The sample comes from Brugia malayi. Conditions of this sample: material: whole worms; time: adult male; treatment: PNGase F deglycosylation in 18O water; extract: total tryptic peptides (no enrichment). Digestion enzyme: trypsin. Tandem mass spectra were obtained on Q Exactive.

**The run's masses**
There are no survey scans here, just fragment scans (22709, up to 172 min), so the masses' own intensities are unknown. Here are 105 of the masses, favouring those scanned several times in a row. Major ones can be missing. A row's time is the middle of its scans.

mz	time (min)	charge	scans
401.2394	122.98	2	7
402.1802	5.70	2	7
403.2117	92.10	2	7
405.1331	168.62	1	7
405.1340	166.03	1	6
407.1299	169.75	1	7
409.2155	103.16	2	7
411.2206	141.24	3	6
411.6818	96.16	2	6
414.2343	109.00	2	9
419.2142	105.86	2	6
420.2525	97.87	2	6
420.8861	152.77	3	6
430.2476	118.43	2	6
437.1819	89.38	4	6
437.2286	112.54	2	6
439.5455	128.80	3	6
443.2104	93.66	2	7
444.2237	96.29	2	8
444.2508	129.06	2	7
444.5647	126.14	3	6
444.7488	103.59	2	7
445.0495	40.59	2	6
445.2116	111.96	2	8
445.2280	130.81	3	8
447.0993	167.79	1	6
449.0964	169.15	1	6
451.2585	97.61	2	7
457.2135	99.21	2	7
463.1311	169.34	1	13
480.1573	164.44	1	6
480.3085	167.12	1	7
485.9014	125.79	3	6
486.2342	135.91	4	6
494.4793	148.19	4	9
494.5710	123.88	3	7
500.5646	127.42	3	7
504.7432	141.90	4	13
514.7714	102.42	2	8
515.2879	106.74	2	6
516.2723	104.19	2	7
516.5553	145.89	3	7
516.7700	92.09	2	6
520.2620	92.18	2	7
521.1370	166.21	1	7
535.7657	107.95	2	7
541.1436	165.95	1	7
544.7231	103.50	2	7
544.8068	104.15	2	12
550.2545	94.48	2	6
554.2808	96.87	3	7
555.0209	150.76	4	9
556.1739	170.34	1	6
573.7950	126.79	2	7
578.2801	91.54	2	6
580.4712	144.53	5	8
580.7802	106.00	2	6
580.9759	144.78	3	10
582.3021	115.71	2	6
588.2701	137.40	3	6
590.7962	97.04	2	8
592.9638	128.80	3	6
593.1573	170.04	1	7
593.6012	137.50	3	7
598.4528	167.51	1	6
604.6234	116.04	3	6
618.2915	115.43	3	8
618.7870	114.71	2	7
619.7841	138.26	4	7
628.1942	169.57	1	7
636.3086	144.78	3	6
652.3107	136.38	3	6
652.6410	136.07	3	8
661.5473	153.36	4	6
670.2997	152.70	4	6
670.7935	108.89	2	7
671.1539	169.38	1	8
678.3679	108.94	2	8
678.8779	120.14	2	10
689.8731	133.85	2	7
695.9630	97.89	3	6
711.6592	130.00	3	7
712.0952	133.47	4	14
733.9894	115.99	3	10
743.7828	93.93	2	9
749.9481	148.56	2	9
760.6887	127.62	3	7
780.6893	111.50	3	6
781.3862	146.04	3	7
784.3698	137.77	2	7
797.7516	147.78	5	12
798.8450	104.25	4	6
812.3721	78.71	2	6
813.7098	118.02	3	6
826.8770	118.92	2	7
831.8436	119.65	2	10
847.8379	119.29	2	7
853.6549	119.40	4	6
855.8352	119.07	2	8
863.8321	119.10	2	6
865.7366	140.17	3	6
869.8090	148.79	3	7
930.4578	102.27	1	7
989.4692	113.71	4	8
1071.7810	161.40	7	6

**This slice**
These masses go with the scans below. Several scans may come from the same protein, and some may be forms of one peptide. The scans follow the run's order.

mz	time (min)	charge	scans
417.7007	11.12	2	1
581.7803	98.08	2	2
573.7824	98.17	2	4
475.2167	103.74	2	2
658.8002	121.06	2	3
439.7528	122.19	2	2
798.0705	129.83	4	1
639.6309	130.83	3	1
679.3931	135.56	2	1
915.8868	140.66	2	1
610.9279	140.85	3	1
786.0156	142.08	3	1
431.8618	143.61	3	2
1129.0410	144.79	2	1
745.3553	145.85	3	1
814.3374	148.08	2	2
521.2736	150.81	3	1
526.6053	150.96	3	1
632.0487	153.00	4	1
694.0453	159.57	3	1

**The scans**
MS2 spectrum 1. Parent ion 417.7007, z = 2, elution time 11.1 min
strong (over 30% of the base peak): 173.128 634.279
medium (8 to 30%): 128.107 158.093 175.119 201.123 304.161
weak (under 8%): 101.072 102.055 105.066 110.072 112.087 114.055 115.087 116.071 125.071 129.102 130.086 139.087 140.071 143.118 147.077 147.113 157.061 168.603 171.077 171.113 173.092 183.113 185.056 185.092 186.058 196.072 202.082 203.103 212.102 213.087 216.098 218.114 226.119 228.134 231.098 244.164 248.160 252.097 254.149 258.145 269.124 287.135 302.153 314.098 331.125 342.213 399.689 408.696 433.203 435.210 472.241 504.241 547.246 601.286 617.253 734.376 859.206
Assigned peaks:
a2 173.128
y5 634.279
y1 175.119
b2 201.123
y2 304.161
y1-NH3 158.093
internal-SN 202.082
precursor-H2O(2+) 408.696
imm. E 102.055
y4 547.246
y3 433.203
b2-H2O 183.113
internal-SNE 331.125
y5-NH3 617.253
y2-NH3 287.135
imm. R-NH3 112.087
Call: SISNEER (0.95) / SLSNEER (0.05)
I/L variants: identical fragment masses.
Source protein: Bm6158 (Bm6158, A0A0K0JLX1)

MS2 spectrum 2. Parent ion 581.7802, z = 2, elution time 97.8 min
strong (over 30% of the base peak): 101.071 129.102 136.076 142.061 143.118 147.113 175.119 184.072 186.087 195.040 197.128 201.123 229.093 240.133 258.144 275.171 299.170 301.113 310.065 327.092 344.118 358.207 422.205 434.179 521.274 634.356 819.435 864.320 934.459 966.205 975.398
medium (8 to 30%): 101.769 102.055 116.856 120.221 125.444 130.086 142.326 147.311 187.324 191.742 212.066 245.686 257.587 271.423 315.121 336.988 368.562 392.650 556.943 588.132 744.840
Assigned peaks:
y3 422.205
y4 521.274
imm. Q 101.071
y7 819.435
y1-H2O 129.102
b2 229.093
y3-CH4SO 358.207
y2-NH3 258.144
y8 934.459
y5 634.356
b3 344.118
y1 147.113
internal-DGQ 301.113
b3-NH3 327.092
y2 275.171
internal-GQI 299.170
b2-NH3 212.066
y1-NH3 130.086
Call: NNDGQIVM[+15.9949]QK (0.99)
Source protein: Major allergen (Bm7385, A0A4E9FMS9)

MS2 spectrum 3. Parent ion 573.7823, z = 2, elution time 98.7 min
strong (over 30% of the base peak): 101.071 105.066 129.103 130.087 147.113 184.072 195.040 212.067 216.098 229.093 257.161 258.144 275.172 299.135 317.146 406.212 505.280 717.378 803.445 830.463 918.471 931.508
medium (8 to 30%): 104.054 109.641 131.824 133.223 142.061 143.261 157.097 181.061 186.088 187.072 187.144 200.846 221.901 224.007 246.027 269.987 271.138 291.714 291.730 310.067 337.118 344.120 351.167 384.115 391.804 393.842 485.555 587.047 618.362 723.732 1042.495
Relative to scan 2, this peptide measures about 16.00 Da lighter. Shared peaks include that scan's b2, b3, y1 and y2. Shifted by that mass: that scan's y3 to 406.212, y4 to 505.280, y5 to 618.362, y7 to 803.445, y8 to 918.471.
Assigned peaks:
y3 406.212
y1-H2O 129.103
y4 505.280
y1 147.113
b2-NH3 212.067
b2 229.093
y8 918.471
imm. Q 101.071
y2-NH3 258.144
y1-NH3 130.087
y2 275.172
y7 803.445
y2-H2O 257.161
y5 618.362
b3 344.120
b4-NH3 384.115
imm. M 104.054
Call: NNDGQIVMQK (0.99)
Source protein: Major allergen (Bm7385, A0A4E9FMS9)

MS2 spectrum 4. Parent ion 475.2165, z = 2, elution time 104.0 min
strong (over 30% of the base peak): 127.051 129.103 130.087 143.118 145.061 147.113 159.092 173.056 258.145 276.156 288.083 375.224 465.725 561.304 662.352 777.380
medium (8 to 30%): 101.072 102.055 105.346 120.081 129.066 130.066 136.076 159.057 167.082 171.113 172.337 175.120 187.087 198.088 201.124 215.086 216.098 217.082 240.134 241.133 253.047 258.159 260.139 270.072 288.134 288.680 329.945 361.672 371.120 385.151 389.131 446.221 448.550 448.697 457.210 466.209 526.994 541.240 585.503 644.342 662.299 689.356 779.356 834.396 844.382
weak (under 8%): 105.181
Assigned peaks:
y1 147.113
a2 145.061
imm. W 159.092
y1-NH3 130.087
y5 662.352
b2 173.056
y2-H2O 258.145
y2 276.156
y1-H2O 129.103
y6 777.380
y4 561.304
y3 375.224
b3 288.083
imm. E 102.055
internal-TW 288.134
b3-H2O 270.072
y7 834.396
internal-DT 217.082
precursor-H2O(2+) 466.209
b4 389.131
internal-TW-CO 260.139
b4-H2O 371.120
y5-H2O 644.342
Call: DGDTWVEK (0.99)
Source protein: Major allergen (Bm7385, A0A4E9FMS9)

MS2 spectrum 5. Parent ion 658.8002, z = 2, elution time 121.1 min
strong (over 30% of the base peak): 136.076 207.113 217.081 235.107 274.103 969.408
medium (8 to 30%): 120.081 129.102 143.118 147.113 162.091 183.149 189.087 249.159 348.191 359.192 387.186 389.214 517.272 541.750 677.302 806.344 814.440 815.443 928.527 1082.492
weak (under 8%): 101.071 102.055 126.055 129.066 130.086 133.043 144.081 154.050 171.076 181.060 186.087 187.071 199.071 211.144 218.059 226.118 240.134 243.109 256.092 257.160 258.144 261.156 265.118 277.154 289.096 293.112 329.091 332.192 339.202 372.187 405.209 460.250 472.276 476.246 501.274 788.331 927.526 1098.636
Assigned peaks:
a2 207.113
b2 235.107
y9 969.408
imm. Y 136.076
y8 806.344
imm. F 120.081
y1-H2O 129.102
y7 677.302
b3 348.191
y10 1082.492
y4 389.214
y6 517.272
internal-LY-CO 249.159
y1 147.113
y10(2+) 541.750
imm. Q 101.071
internal-GA 129.066
internal-C[+57.0215]GA 289.096
imm. E 102.055
y2-NH3 258.144
y3 332.192
y1-NH3 130.086
internal-LY 277.154
internal-YE-CO 265.118
y8-H2O 788.331
internal-YE 293.112
y5 460.250
imm. C(cam) 133.043
internal-C[+57.0215]G 218.059
internal-GGQ 243.109
internal-GQ 186.087
y2-H2O 257.160
y4-NH3 372.187
Call: SFLYEC[+57.0215]GAGGQK (0.99)
Source protein: Major allergen (Bm7385, A0A4E9FMS9)
Another precursor seems to contribute: SEGIIPIQAGSNK/2 at m/z 657.36, with b2 217.081, y2 261.156, b3 274.103, b4 387.186, y4 405.209, y5 476.246, y8 814.440, y9 927.526

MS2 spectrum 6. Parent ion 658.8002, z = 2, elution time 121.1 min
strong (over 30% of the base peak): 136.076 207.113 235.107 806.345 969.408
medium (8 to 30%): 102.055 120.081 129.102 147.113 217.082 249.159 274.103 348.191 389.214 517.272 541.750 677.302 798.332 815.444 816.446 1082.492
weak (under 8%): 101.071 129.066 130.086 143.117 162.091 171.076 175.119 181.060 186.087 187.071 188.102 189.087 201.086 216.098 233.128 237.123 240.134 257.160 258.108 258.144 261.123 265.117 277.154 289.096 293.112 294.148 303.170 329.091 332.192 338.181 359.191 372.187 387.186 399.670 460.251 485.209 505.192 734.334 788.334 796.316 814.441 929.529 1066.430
Same precursor as scan 5 and at about the same time. Shared peaks include that scan's y4, y5, y6, y7, y8, y9, y10 and y10(2+).
Assigned peaks:
a2 207.113
b2 235.107
y9 969.408
y8 806.345
imm. Y 136.076
imm. F 120.081
y7 677.302
b3 348.191
y1-H2O 129.102
y10 1082.492
y6 517.272
y4 389.214
internal-LY-CO 249.159
y1 147.113
imm. E 102.055
y10(2+) 541.750
internal-YE 293.112
internal-LY 277.154
imm. Q 101.071
y8-H2O 788.334
y1-NH3 130.086
internal-C[+57.0215]GA 289.096
y2-NH3 258.144
y3 332.192
internal-YE-CO 265.117
internal-GA 129.066
y5 460.251
y4-NH3 372.187
y9(2+) 485.209
internal-GQ 186.087
y2-H2O 257.160
Call: SFLYEC[+57.0215]GAGGQK (0.99)
Source protein: Major allergen (Bm7385, A0A4E9FMS9)

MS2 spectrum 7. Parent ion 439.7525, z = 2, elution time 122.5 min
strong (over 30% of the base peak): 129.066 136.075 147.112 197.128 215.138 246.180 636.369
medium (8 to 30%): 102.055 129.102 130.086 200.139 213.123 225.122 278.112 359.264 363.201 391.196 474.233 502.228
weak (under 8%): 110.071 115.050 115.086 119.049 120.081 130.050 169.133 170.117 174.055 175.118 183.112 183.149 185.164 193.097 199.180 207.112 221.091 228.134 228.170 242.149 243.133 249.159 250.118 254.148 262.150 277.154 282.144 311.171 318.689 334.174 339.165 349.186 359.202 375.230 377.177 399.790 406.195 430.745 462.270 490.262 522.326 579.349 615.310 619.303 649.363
Assigned peaks:
imm. Y 136.075
y6 636.369
a2 215.138
y1 147.112
y2 246.180
internal-GGY 278.112
y1-NH3 130.086
y1-H2O 129.102
b2-H2O 225.122
a1 102.055
internal-IGGY 391.196
y3 359.264
b5-H2O 502.228
b4-H2O 339.165
y5 579.349
internal-YI-CO 249.159
b3-H2O 282.144
y4 522.326
internal-GY-CO 193.097
b2 243.133
internal-IGG 228.134
internal-GG 115.050
y6(2+) 318.689
y2-H2O 228.170
internal-YI 277.154
internal-GY 221.091
b6-H2O 615.310
internal-GYI 334.174
y7(2+) 375.230
precursor-H2O(2+) 430.745
Call: EIGGYIVK (0.99)
Source protein: Major allergen (Bm7385, A0A4E9FMS9)

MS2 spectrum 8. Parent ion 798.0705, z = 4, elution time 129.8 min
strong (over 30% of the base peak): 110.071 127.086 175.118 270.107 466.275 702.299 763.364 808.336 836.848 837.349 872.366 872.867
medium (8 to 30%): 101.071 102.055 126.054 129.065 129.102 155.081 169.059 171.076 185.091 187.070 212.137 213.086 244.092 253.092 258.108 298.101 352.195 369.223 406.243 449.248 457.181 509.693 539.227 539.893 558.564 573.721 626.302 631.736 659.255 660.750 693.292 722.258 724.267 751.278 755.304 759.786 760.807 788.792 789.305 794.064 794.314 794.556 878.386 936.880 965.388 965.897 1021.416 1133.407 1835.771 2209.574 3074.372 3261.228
Assigned peaks: no assignments
Call: not identified

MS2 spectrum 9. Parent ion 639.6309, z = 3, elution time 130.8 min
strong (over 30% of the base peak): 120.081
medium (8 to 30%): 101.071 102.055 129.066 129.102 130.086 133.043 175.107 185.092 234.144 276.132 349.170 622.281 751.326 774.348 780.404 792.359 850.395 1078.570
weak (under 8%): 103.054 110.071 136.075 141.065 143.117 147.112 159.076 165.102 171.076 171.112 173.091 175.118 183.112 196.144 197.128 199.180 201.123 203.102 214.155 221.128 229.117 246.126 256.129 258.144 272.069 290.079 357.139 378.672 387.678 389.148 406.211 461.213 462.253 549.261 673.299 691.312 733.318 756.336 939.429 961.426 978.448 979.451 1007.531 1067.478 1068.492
Assigned peaks:
imm. F 120.081
y2 234.144
y1-H2O 129.102
imm. Q 101.071
y1-NH3 130.086
y6 751.326
y7 850.395
y5 622.281
y3 349.170
imm. C(cam) 133.043
imm. E 102.055
y1 147.112
y4 462.253
y8-NH3 961.426
internal-VEC[+57.0215] 389.148
y8 isotope 979.451
y8 978.448
y6-H2O 733.318
Call: KGTEN[+0.9840]GTTFQVEC[+57.0215]IDSK with an M+2 precursor (0.90)
Source protein: Major allergen (Bm7385, A0A4E9FMS9)

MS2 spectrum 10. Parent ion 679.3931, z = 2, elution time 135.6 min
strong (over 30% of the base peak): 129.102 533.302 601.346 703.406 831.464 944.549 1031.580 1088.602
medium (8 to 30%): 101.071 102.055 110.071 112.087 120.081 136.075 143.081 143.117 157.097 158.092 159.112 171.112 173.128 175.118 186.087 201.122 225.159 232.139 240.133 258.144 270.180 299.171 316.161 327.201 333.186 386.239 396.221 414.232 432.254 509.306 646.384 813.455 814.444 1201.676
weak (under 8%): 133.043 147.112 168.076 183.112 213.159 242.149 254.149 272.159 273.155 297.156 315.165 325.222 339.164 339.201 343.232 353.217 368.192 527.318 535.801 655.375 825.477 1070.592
Assigned peaks:
y8 831.464
y7 703.406
y11 1088.602
a2 129.102
y5 533.302
y12(2+) 601.346
y9 944.549
y10 1031.580
y3 333.186
y1 175.118
internal-IGS-H2O 240.133
internal-IG 171.112
b2 157.097
internal-SI-CO 173.128
internal-IGS 258.144
y8-NH3 814.444
b5-H2O 396.221
y2 232.139
b3 270.180
y6 646.384
b5 414.232
imm. Q 101.071
y12 1201.676
y4 432.254
y1-NH3 158.092
internal-SI 201.122
b6-H2O 509.306
internal-QG 186.087
b4 327.201
y3-NH3 316.161
internal-IQG 299.171
y8-H2O 813.455
a5 386.239
imm. R-NH3 112.087
internal-IG-CO 143.117
internal-IQ 242.149
y11-H2O 1070.592
internal-GIT 272.159
internal-VI 213.159
b6 527.318
b7 655.375
y11-H2O(2+) 535.801
internal-SI-H2O 183.112
b9 825.477
internal-GIT-H2O 254.149
Call: GVIGSIQGITVTGR (0.99)
Source protein: Bm5638 (Bm5638, A0A0J9XNP2)

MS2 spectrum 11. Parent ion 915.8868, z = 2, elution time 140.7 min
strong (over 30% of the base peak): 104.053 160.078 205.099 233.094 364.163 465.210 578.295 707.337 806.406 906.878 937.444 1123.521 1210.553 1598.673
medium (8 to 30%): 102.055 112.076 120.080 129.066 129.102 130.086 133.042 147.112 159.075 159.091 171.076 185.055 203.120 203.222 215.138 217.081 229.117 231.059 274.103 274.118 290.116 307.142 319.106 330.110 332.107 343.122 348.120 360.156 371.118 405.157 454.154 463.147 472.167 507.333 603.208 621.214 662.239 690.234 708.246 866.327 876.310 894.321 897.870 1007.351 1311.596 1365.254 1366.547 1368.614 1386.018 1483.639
Assigned peaks:
y4 465.210
y8 937.444
y10 1210.553
y7 806.406
y6 707.337
y9 1123.521
imm. M 104.053
y3 364.163
y5 578.295
precursor-H2O(2+) 906.878
a2 205.099
y14 1598.673
b2 233.094
y2 307.142
y1 147.112
y11 1311.596
y1-H2O 129.102
internal-TDD 332.107
imm. C(cam) 133.042
imm. W 159.091
b4 463.147
internal-MVE 360.156
internal-TD 217.081
y1-NH3 130.086
y12 1368.614
y13 1483.639
b6-H2O 603.208
b6 621.214
internal-VE 229.117
b7 708.246
b7-H2O 690.234
imm. E 102.055
internal-DD 231.059
internal-TGC[+57.0215] 319.106
internal-SWM 405.157
internal-SW 274.118
internal-GT 159.075
a8 866.327
y2-NH3 290.116
internal-DGT 274.103
b3 348.120
b8 894.321
b8-H2O 876.310
b3-H2O 330.110
internal-IT 215.138
b12 1366.547
b9-H2O 1007.351
Call: MTDDGTSWMVEITGC[+57.0215]K (0.99)
Source protein: Major allergen (Bm7385, A0A4E9FMS9)

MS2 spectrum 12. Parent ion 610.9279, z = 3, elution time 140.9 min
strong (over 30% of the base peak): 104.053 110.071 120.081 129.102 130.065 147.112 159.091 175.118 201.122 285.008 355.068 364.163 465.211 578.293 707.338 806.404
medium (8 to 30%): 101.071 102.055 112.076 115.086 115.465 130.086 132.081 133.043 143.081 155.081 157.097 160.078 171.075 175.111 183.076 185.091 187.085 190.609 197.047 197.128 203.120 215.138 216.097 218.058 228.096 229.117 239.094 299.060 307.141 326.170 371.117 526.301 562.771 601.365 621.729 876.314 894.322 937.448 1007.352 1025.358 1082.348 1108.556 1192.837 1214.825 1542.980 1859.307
Same neutral mass as scan 11, at another charge and at about the same time. Shared peaks include that scan's y1, y2, y3, y4, y5, y6, y7 and y8.
Assigned peaks:
imm. W 159.091
y7 806.404
y6 707.338
imm. M 104.053
y4 465.211
y1-H2O 129.102
y3 364.163
y5 578.293
internal-VE-CO 201.122
y1 147.112
b8 894.322
internal-VE 229.117
imm. C(cam) 133.043
internal-IT 215.138
y8 937.448
internal-IT-H2O 197.128
y2 307.141
b9-H2O 1007.352
y1-NH3 130.086
imm. E 102.055
b8-H2O 876.314
b9 1025.358
internal-GC[+57.0215] 218.058
Call: MTDDGTSWMVEITGC[+57.0215]K (0.99)
Source protein: Major allergen (Bm7385, A0A4E9FMS9)

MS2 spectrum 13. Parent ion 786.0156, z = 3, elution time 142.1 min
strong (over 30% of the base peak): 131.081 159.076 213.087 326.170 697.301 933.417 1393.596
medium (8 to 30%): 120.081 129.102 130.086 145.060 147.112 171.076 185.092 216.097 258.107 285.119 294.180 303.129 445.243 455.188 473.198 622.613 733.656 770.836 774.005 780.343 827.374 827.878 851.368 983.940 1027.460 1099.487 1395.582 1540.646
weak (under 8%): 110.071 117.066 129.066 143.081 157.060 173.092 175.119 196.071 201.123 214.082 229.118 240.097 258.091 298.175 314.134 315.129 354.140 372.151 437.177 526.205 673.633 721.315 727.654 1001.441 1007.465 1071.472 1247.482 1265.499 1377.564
Assigned peaks:
y16(2+) 933.417
internal-PD 213.087
a2 131.081
b2 159.076
y12 1393.596
internal-PDL 326.170
y6 697.301
b3 216.097
imm. F 120.081
y17(2+) 983.940
y18(2+) 1027.460
y20(2+) 1099.487
y13(2+) 770.836
y2 294.180
y1 147.112
b4 303.129
internal-PD-CO 185.092
y1-H2O 129.102
y1-NH3 130.086
b6-H2O 473.198
b4-H2O 285.119
internal-GS 145.060
y14(2+) isotope 827.878
precursor-NH3(3+) 780.343
y8 851.368
y14(2+) 827.374
b5-H2O 372.151
internal-GS-CO 117.066
internal-AG 129.066
internal-TPD 314.134
y9 1007.465
internal-DL 229.118
internal-DL-CO 201.123
internal-PC[+57.0215] 258.091
Call: SAGSSTPDLFPC[+57.0215]ERPGC[+57.0215]GGEFK (0.99)
Source protein: protein-synthesizing GTPase (Bma-eif-2gamma, A0A1P6BLB3)

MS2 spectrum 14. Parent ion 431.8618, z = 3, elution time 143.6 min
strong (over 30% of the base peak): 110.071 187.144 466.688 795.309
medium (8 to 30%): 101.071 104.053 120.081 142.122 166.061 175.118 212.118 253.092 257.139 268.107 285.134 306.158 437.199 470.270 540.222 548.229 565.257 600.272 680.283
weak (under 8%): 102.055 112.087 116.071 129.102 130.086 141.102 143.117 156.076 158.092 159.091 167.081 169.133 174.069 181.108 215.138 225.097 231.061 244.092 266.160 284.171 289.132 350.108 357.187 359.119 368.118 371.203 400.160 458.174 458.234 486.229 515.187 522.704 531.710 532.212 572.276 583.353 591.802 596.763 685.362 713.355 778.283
Assigned peaks:
imm. H 110.071
a2 187.144
y6 795.309
y7(2+) 466.688
y8(2+) 540.222
internal-FH 285.134
imm. F 120.081
imm. Q 101.071
y1 175.118
y4 565.257
imm. M 104.053
y2 306.158
internal-FH-CO 257.139
internal-HD 253.092
y3 437.199
y5 680.283
y4-NH3 548.229
y2-NH3 289.132
y1-NH3 158.092
internal-DDQ 359.119
b2 215.138
internal-HD-CO 225.097
y9(2+) 596.763
y7-NH3(2+) 458.174
internal-FHD 400.160
internal-HDD 368.118
imm. R-NH3 112.087
y8-NH3(2+) isotope 532.212
internal-DD 231.061
y6-NH3 778.283
internal-FHDD 515.187
y8-NH3(2+) 531.710
internal-DQ 244.092
Call: TIFHDDQMMR (0.99)
Source protein: BTB domain-containing protein (Bm8001, A0A4E9FXX0)
Another precursor seems to contribute: RAEENLIVSHK/3 at m/z 432.57, with y2 284.171, b3 357.187, y3 371.203, y4 470.270, b4 486.229, y5 583.353, b5 600.272, b6 713.355

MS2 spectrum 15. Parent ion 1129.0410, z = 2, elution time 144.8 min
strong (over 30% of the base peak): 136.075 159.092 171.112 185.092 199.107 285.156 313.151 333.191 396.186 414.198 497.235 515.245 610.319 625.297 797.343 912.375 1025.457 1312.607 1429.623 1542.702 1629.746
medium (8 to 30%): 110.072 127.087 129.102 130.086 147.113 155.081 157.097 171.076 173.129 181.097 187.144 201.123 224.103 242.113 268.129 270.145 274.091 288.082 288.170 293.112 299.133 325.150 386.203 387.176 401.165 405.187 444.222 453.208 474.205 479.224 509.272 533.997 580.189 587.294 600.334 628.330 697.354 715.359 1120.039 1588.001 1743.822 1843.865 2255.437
Assigned peaks:
y2 333.191
b5 414.198
a2 171.112
b5-H2O 396.186
y6 797.343
y7 912.375
imm. Y 136.075
y11 1312.607
internal-PSGA 313.151
b6-H2O 497.235
imm. W 159.092
b2 199.107
b7-H2O 610.319
y4 625.297
internal-PS 185.092
b6 515.245
y8 1025.457
b8 715.359
b7 628.330
internal-PSG 242.113
internal-IS-CO 173.129
b3-H2O 268.129
internal-PSG-H2O 224.103
y1-NH3 130.086
y3-H2O 444.222
y1 147.113
internal-IS 201.123
b4-H2O 325.150
a5 386.203
internal-IDGD 401.165
internal-DGD 288.082
y1-H2O 129.102
b2-H2O 181.097
b8-H2O 697.354
internal-PS-CO 157.097
internal-YE 293.112
a7 600.334
Call: TPSGATISIN[+0.9840]SSIIDGDYEWK with an M+2 precursor (0.90)
Source protein: Major allergen (Bm7385, A0A4E9FMS9)

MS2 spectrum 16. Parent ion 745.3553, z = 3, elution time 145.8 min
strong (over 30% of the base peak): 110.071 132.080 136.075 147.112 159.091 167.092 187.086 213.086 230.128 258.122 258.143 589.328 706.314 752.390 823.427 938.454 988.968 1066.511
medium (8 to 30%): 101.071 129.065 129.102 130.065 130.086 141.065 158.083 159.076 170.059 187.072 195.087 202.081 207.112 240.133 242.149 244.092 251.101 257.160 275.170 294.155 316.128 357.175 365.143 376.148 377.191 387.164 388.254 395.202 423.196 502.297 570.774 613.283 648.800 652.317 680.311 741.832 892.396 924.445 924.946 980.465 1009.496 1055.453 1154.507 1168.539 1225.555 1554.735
Assigned peaks:
b2 258.122
imm. H 110.071
imm. Y 136.075
a2 230.128
y6 752.390
imm. W 159.091
y5 589.328
y8 938.454
y18(2+) 988.968
y10 1066.511
y2-NH3 258.143
y7 823.427
internal-PD 213.086
y1 147.112
internal-GH-CO 167.092
b13(2+) 706.314
y1-H2O 129.102
y2 275.170
b9 1055.453
internal-SN 202.081
internal-GAD 244.092
b3 387.164
internal-PDY 376.148
internal-GA 129.065
b10 1168.539
y2-H2O 257.160
b6 680.311
y17(2+) isotope 924.946
b11 1225.555
internal-EVGH 423.196
internal-GH 195.087
internal-AD 187.072
y1-NH3 130.086
imm. Q 101.071
internal-AD-CO 159.076
y17(2+) 924.445
y4 502.297
a6 652.317
b14(2+) 741.832
b11(2+) 613.283
b12(2+) 648.800
internal-WE 316.128
internal-VGH 294.155
y3 388.254
internal-YS 251.101
internal-YSN 365.143
internal-LGAD 357.175
y14 1554.735
b8 892.396
internal-IQ 242.149
y9 1009.496
Call: AWEVGHPDYLGADAYSNIQK (0.99)
Source protein: glycogenin glucosyltransferase (Bm4461, A0A7I4KJ26)

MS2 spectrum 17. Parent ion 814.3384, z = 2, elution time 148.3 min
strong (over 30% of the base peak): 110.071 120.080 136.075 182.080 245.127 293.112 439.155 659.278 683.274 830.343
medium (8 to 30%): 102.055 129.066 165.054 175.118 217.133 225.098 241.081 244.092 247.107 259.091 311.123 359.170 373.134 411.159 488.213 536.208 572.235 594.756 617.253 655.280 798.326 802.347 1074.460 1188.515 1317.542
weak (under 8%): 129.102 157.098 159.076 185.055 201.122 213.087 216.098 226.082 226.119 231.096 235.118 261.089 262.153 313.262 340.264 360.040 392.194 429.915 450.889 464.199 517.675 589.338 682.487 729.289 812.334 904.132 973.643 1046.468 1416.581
Assigned peaks:
b7 830.343
imm. H 110.071
b4 439.155
imm. Y 136.075
imm. F 120.080
b6 683.274
y1 182.080
y2-H2O 293.112
internal-PF 245.127
b11(2+) 659.278
a4 411.159
b9 1074.460
internal-NE 244.092
internal-PF-CO 217.133
imm. E 102.055
y6 798.326
b10 1188.515
a7 802.347
internal-PFN 359.170
internal-PFNEE 617.253
y10-NH3(2+) 655.280
internal-PFNE 488.213
b10(2+) 594.756
b5 536.208
internal-EE 259.091
b11 1317.542
internal-EE-H2O 241.081
y2 311.123
internal-NEE 373.134
internal-NE-H2O 226.082
a2 159.076
b8(2+) 464.199
a9 1046.468
internal-EE-CO 231.096
internal-NE-CO 216.098
internal-HP 235.118
internal-PFF 392.194
b7-H2O 812.334
Call: DADHPFFPFNEEY (0.99)
Source protein: Bm6484 (Bm6484, A0A0I9N5J6)

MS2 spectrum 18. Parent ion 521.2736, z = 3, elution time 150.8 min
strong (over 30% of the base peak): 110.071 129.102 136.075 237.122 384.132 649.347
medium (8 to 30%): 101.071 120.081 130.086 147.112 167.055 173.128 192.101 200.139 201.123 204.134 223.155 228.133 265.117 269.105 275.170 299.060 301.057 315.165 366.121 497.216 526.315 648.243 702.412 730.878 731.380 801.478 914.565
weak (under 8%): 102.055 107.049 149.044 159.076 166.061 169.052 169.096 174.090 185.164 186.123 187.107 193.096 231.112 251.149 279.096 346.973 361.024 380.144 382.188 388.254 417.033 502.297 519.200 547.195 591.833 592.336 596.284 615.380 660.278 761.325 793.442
Assigned peaks:
a2 237.122
imm. H 110.071
y12(2+) 649.347
imm. Y 136.075
y1-H2O 129.102
internal-DMH 384.132
y2 204.134
y3 275.170
y7 702.412
internal-SL-CO 173.128
y1-NH3 130.086
y8 801.478
y1 147.112
y13(2+) isotope 731.380
y13(2+) 730.878
y10(2+) 526.315
internal-SL 201.123
y9 914.565
b5 648.243
internal-DMHI 497.216
b2 265.117
internal-MH 269.105
internal-LN 228.133
internal-LN-CO 200.139
internal-SLN 315.165
internal-HI-CO 223.155
y5 502.297
internal-YDMH 547.195
y2-H2O 186.123
y4 388.254
internal-HI 251.149
y2-NH3 187.107
b3 380.144
y6 615.380
internal-YD 279.096
internal-MHI 382.188
y11(2+) isotope 592.336
y11(2+) 591.833
b6 761.325
Call: TYDMHIVSLNIAGK (0.99)
Source protein: Bm5638 (Bm5638, A0A0J9XNP2)

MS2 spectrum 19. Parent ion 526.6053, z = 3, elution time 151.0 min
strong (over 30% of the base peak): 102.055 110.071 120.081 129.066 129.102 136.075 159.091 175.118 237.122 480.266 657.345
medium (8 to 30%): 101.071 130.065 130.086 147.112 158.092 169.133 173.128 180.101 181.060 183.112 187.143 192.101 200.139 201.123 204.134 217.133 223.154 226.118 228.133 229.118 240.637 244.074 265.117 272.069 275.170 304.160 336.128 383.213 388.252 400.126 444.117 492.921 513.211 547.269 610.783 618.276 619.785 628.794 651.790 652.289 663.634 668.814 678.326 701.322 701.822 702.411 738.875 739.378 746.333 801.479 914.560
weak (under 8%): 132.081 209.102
Against scan 18, the neutral mass is about 16.00 Da heavier. The peaks in common include scan 18's b2, y1, y2, y3, y4, y7, y8 and y9. Moved by the same mass, divided by the ion's charge: that scan's y12(2+) to 657.345, y13(2+) to 738.875.
Assigned peaks:
imm. H 110.071
a2 237.122
y1-H2O 129.102
imm. Y 136.075
y12(2+) 657.345
y8 801.479
y2 204.134
y7 702.411
y3 275.170
y1 147.112
b2 265.117
y9 914.560
y13(2+) isotope 739.378
internal-DM[+15.9949]HI 513.211
y13(3+) 492.921
y1-NH3 130.086
y13(2+) 738.875
y4 388.252
internal-DM[+15.9949]H 400.126
Call: TYDM[+15.9949]HIVSLNIAGK (0.99)
Source protein: Bm5638 (Bm5638, A0A0J9XNP2)

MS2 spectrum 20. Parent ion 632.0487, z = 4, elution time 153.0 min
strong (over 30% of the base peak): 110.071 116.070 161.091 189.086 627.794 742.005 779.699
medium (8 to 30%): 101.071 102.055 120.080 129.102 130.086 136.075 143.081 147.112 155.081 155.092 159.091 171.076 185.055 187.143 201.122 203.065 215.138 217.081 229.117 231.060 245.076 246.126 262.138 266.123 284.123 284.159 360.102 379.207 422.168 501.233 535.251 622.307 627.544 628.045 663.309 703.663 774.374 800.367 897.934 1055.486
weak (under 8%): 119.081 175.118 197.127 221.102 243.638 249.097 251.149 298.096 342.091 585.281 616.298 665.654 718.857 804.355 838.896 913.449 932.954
Assigned peaks:
imm. H 110.071
a2 161.091
b2 189.086
y18(3+) 742.005
precursor-NH3(4+) 627.794
y19(3+) 779.699
y1-H2O 129.102
internal-DD 231.060
internal-LD-CO 201.122
b2-H2O 171.076
b3-H2O 284.159
y17(3+) 703.663
internal-DD-CO 203.065
imm. E 102.055
imm. Q 101.071
internal-QH 266.123
internal-DE 245.076
precursor-NH3(4+) isotope 628.045
y3 422.168
y6 800.367
internal-LD 229.117
y2 262.138
y1-NH3 130.086
y5 663.309
y1 147.112
internal-TL-CO 187.143
internal-DDE 360.102
y4 535.251
internal-TL 215.138
internal-DE-CO 217.081
y15(3+) 622.307
internal-LHQ 379.207
precursor-H2O(4+) 627.544
y12-NH3(2+) 774.374
y11(2+) 718.857
y15(2+) 932.954
internal-HC[+57.0215] 298.096
y7 913.449
internal-TL-H2O 197.127
internal-DDE-H2O 342.091
internal-LH 251.149
Call: STLDDEATQQHC[+57.0215]ILLHQLC[+57.0215]DK (0.99)
Source protein: Dynein light chain roadblock (bma-dyrb-1, A0A0J9XN11)

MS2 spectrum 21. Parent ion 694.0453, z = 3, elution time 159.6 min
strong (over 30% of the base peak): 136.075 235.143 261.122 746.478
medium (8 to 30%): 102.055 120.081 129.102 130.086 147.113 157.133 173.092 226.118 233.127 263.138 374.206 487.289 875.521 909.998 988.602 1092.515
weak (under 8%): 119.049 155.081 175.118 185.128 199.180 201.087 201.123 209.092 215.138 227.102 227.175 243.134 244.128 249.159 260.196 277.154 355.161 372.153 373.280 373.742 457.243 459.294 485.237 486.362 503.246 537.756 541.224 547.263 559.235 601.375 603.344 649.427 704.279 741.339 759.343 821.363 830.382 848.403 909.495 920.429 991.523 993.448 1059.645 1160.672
Assigned peaks:
imm. Y 136.075
a2 235.143
y6 746.478
internal-PY 261.122
internal-PYL 374.206
y1-H2O 129.102
internal-PY-CO 233.127
b2 263.138
imm. E 102.055
b10 1092.515
y7 875.521
y16(2+) isotope 909.998
internal-PYLI 487.289
y1 147.113
internal-TA 173.092
y1-NH3 130.086
internal-AI-CO 157.133
y8 988.602
y6(2+) 373.742
y2 260.196
y16(2+) 909.495
y3 373.280
b7 821.363
internal-DK 244.128
b10-H2O(2+) 537.756
b8 920.429
internal-AI 185.128
internal-IE 243.134
internal-LI 227.175
internal-IE-CO 215.138
internal-YL-CO 249.159
internal-LI-CO 199.180
internal-EP 227.102
y5 649.427
y9 1059.645
internal-EP-H2O 209.092
internal-TA-H2O 155.081
internal-IEPY 503.246
internal-YL 277.154
internal-VT 201.123
y4 486.362
Call: VYGEDKEVTAIEPYLIIK (0.99)
Source protein: Bm5638 (Bm5638, A0A0J9XNP2)

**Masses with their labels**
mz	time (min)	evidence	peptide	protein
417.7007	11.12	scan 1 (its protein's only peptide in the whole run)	SISNEER	Bm6158 (A0A0K0JLX1) (rests on one peptide)
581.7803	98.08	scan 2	NNDGQIVM[+15.9949]QK	Major allergen (A0A4E9FMS9)
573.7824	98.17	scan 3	NNDGQIVMQK	Major allergen (A0A4E9FMS9)
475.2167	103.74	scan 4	DGDTWVEK	Major allergen (A0A4E9FMS9)
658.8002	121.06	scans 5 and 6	SFLYEC[+57.0215]GAGGQK	Major allergen (A0A4E9FMS9)
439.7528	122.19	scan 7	EIGGYIVK	Major allergen (A0A4E9FMS9)
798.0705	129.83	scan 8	unlabelled	-
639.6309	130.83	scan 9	KGTEN[+0.9840]GTTFQVEC[+57.0215]IDSK with an M+2 precursor	Major allergen (A0A4E9FMS9)
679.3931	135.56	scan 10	GVIGSIQGITVTGR	Bm5638 (A0A0J9XNP2)
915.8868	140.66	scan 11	MTDDGTSWMVEITGC[+57.0215]K	Major allergen (A0A4E9FMS9)
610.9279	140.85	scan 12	MTDDGTSWMVEITGC[+57.0215]K	Major allergen (A0A4E9FMS9)
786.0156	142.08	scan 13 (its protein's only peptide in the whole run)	SAGSSTPDLFPC[+57.0215]ERPGC[+57.0215]GGEFK	Bma-eif-2gamma (rests on one peptide)
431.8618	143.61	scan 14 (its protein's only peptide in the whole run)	TIFHDDQMMR	BTB domain-containing protein (A0A4E9FXX0) (rests on one peptide)
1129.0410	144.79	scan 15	TPSGATISIN[+0.9840]SSIIDGDYEWK with an M+2 precursor	Major allergen (A0A4E9FMS9)
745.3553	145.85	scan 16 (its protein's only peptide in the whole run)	AWEVGHPDYLGADAYSNIQK	glycogenin glucosyltransferase (A0A7I4KJ26) (rests on one peptide)
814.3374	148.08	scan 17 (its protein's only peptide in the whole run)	DADHPFFPFNEEY	Bm6484 (A0A0I9N5J6) (rests on one peptide)
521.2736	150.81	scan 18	TYDMHIVSLNIAGK	Bm5638 (A0A0J9XNP2)
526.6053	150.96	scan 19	TYDM[+15.9949]HIVSLNIAGK	Bm5638 (A0A0J9XNP2)
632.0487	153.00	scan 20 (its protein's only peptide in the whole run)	STLDDEATQQHC[+57.0215]ILLHQLC[+57.0215]DK	bma-dyrb-1 (rests on one peptide)
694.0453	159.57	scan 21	VYGEDKEVTAIEPYLIIK	Bm5638 (A0A0J9XNP2)

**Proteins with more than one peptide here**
- Scans 2, 3, 4, 5, 6, 7, 9, 11, 12 and 15: 7 peptides of Major allergen (Bm7385, A0A4E9FMS9). These scans cover residues 27-34, 43-79, 83-92, 113-124, 144-151 and 167-183 of its 257 residues.
- Scans 10, 18, 19 and 21: 3 peptides of Bm5638 (Bm5638, A0A0J9XNP2). These scans cover residues 19-32, 60-77 and 105-118 of its 126 residues.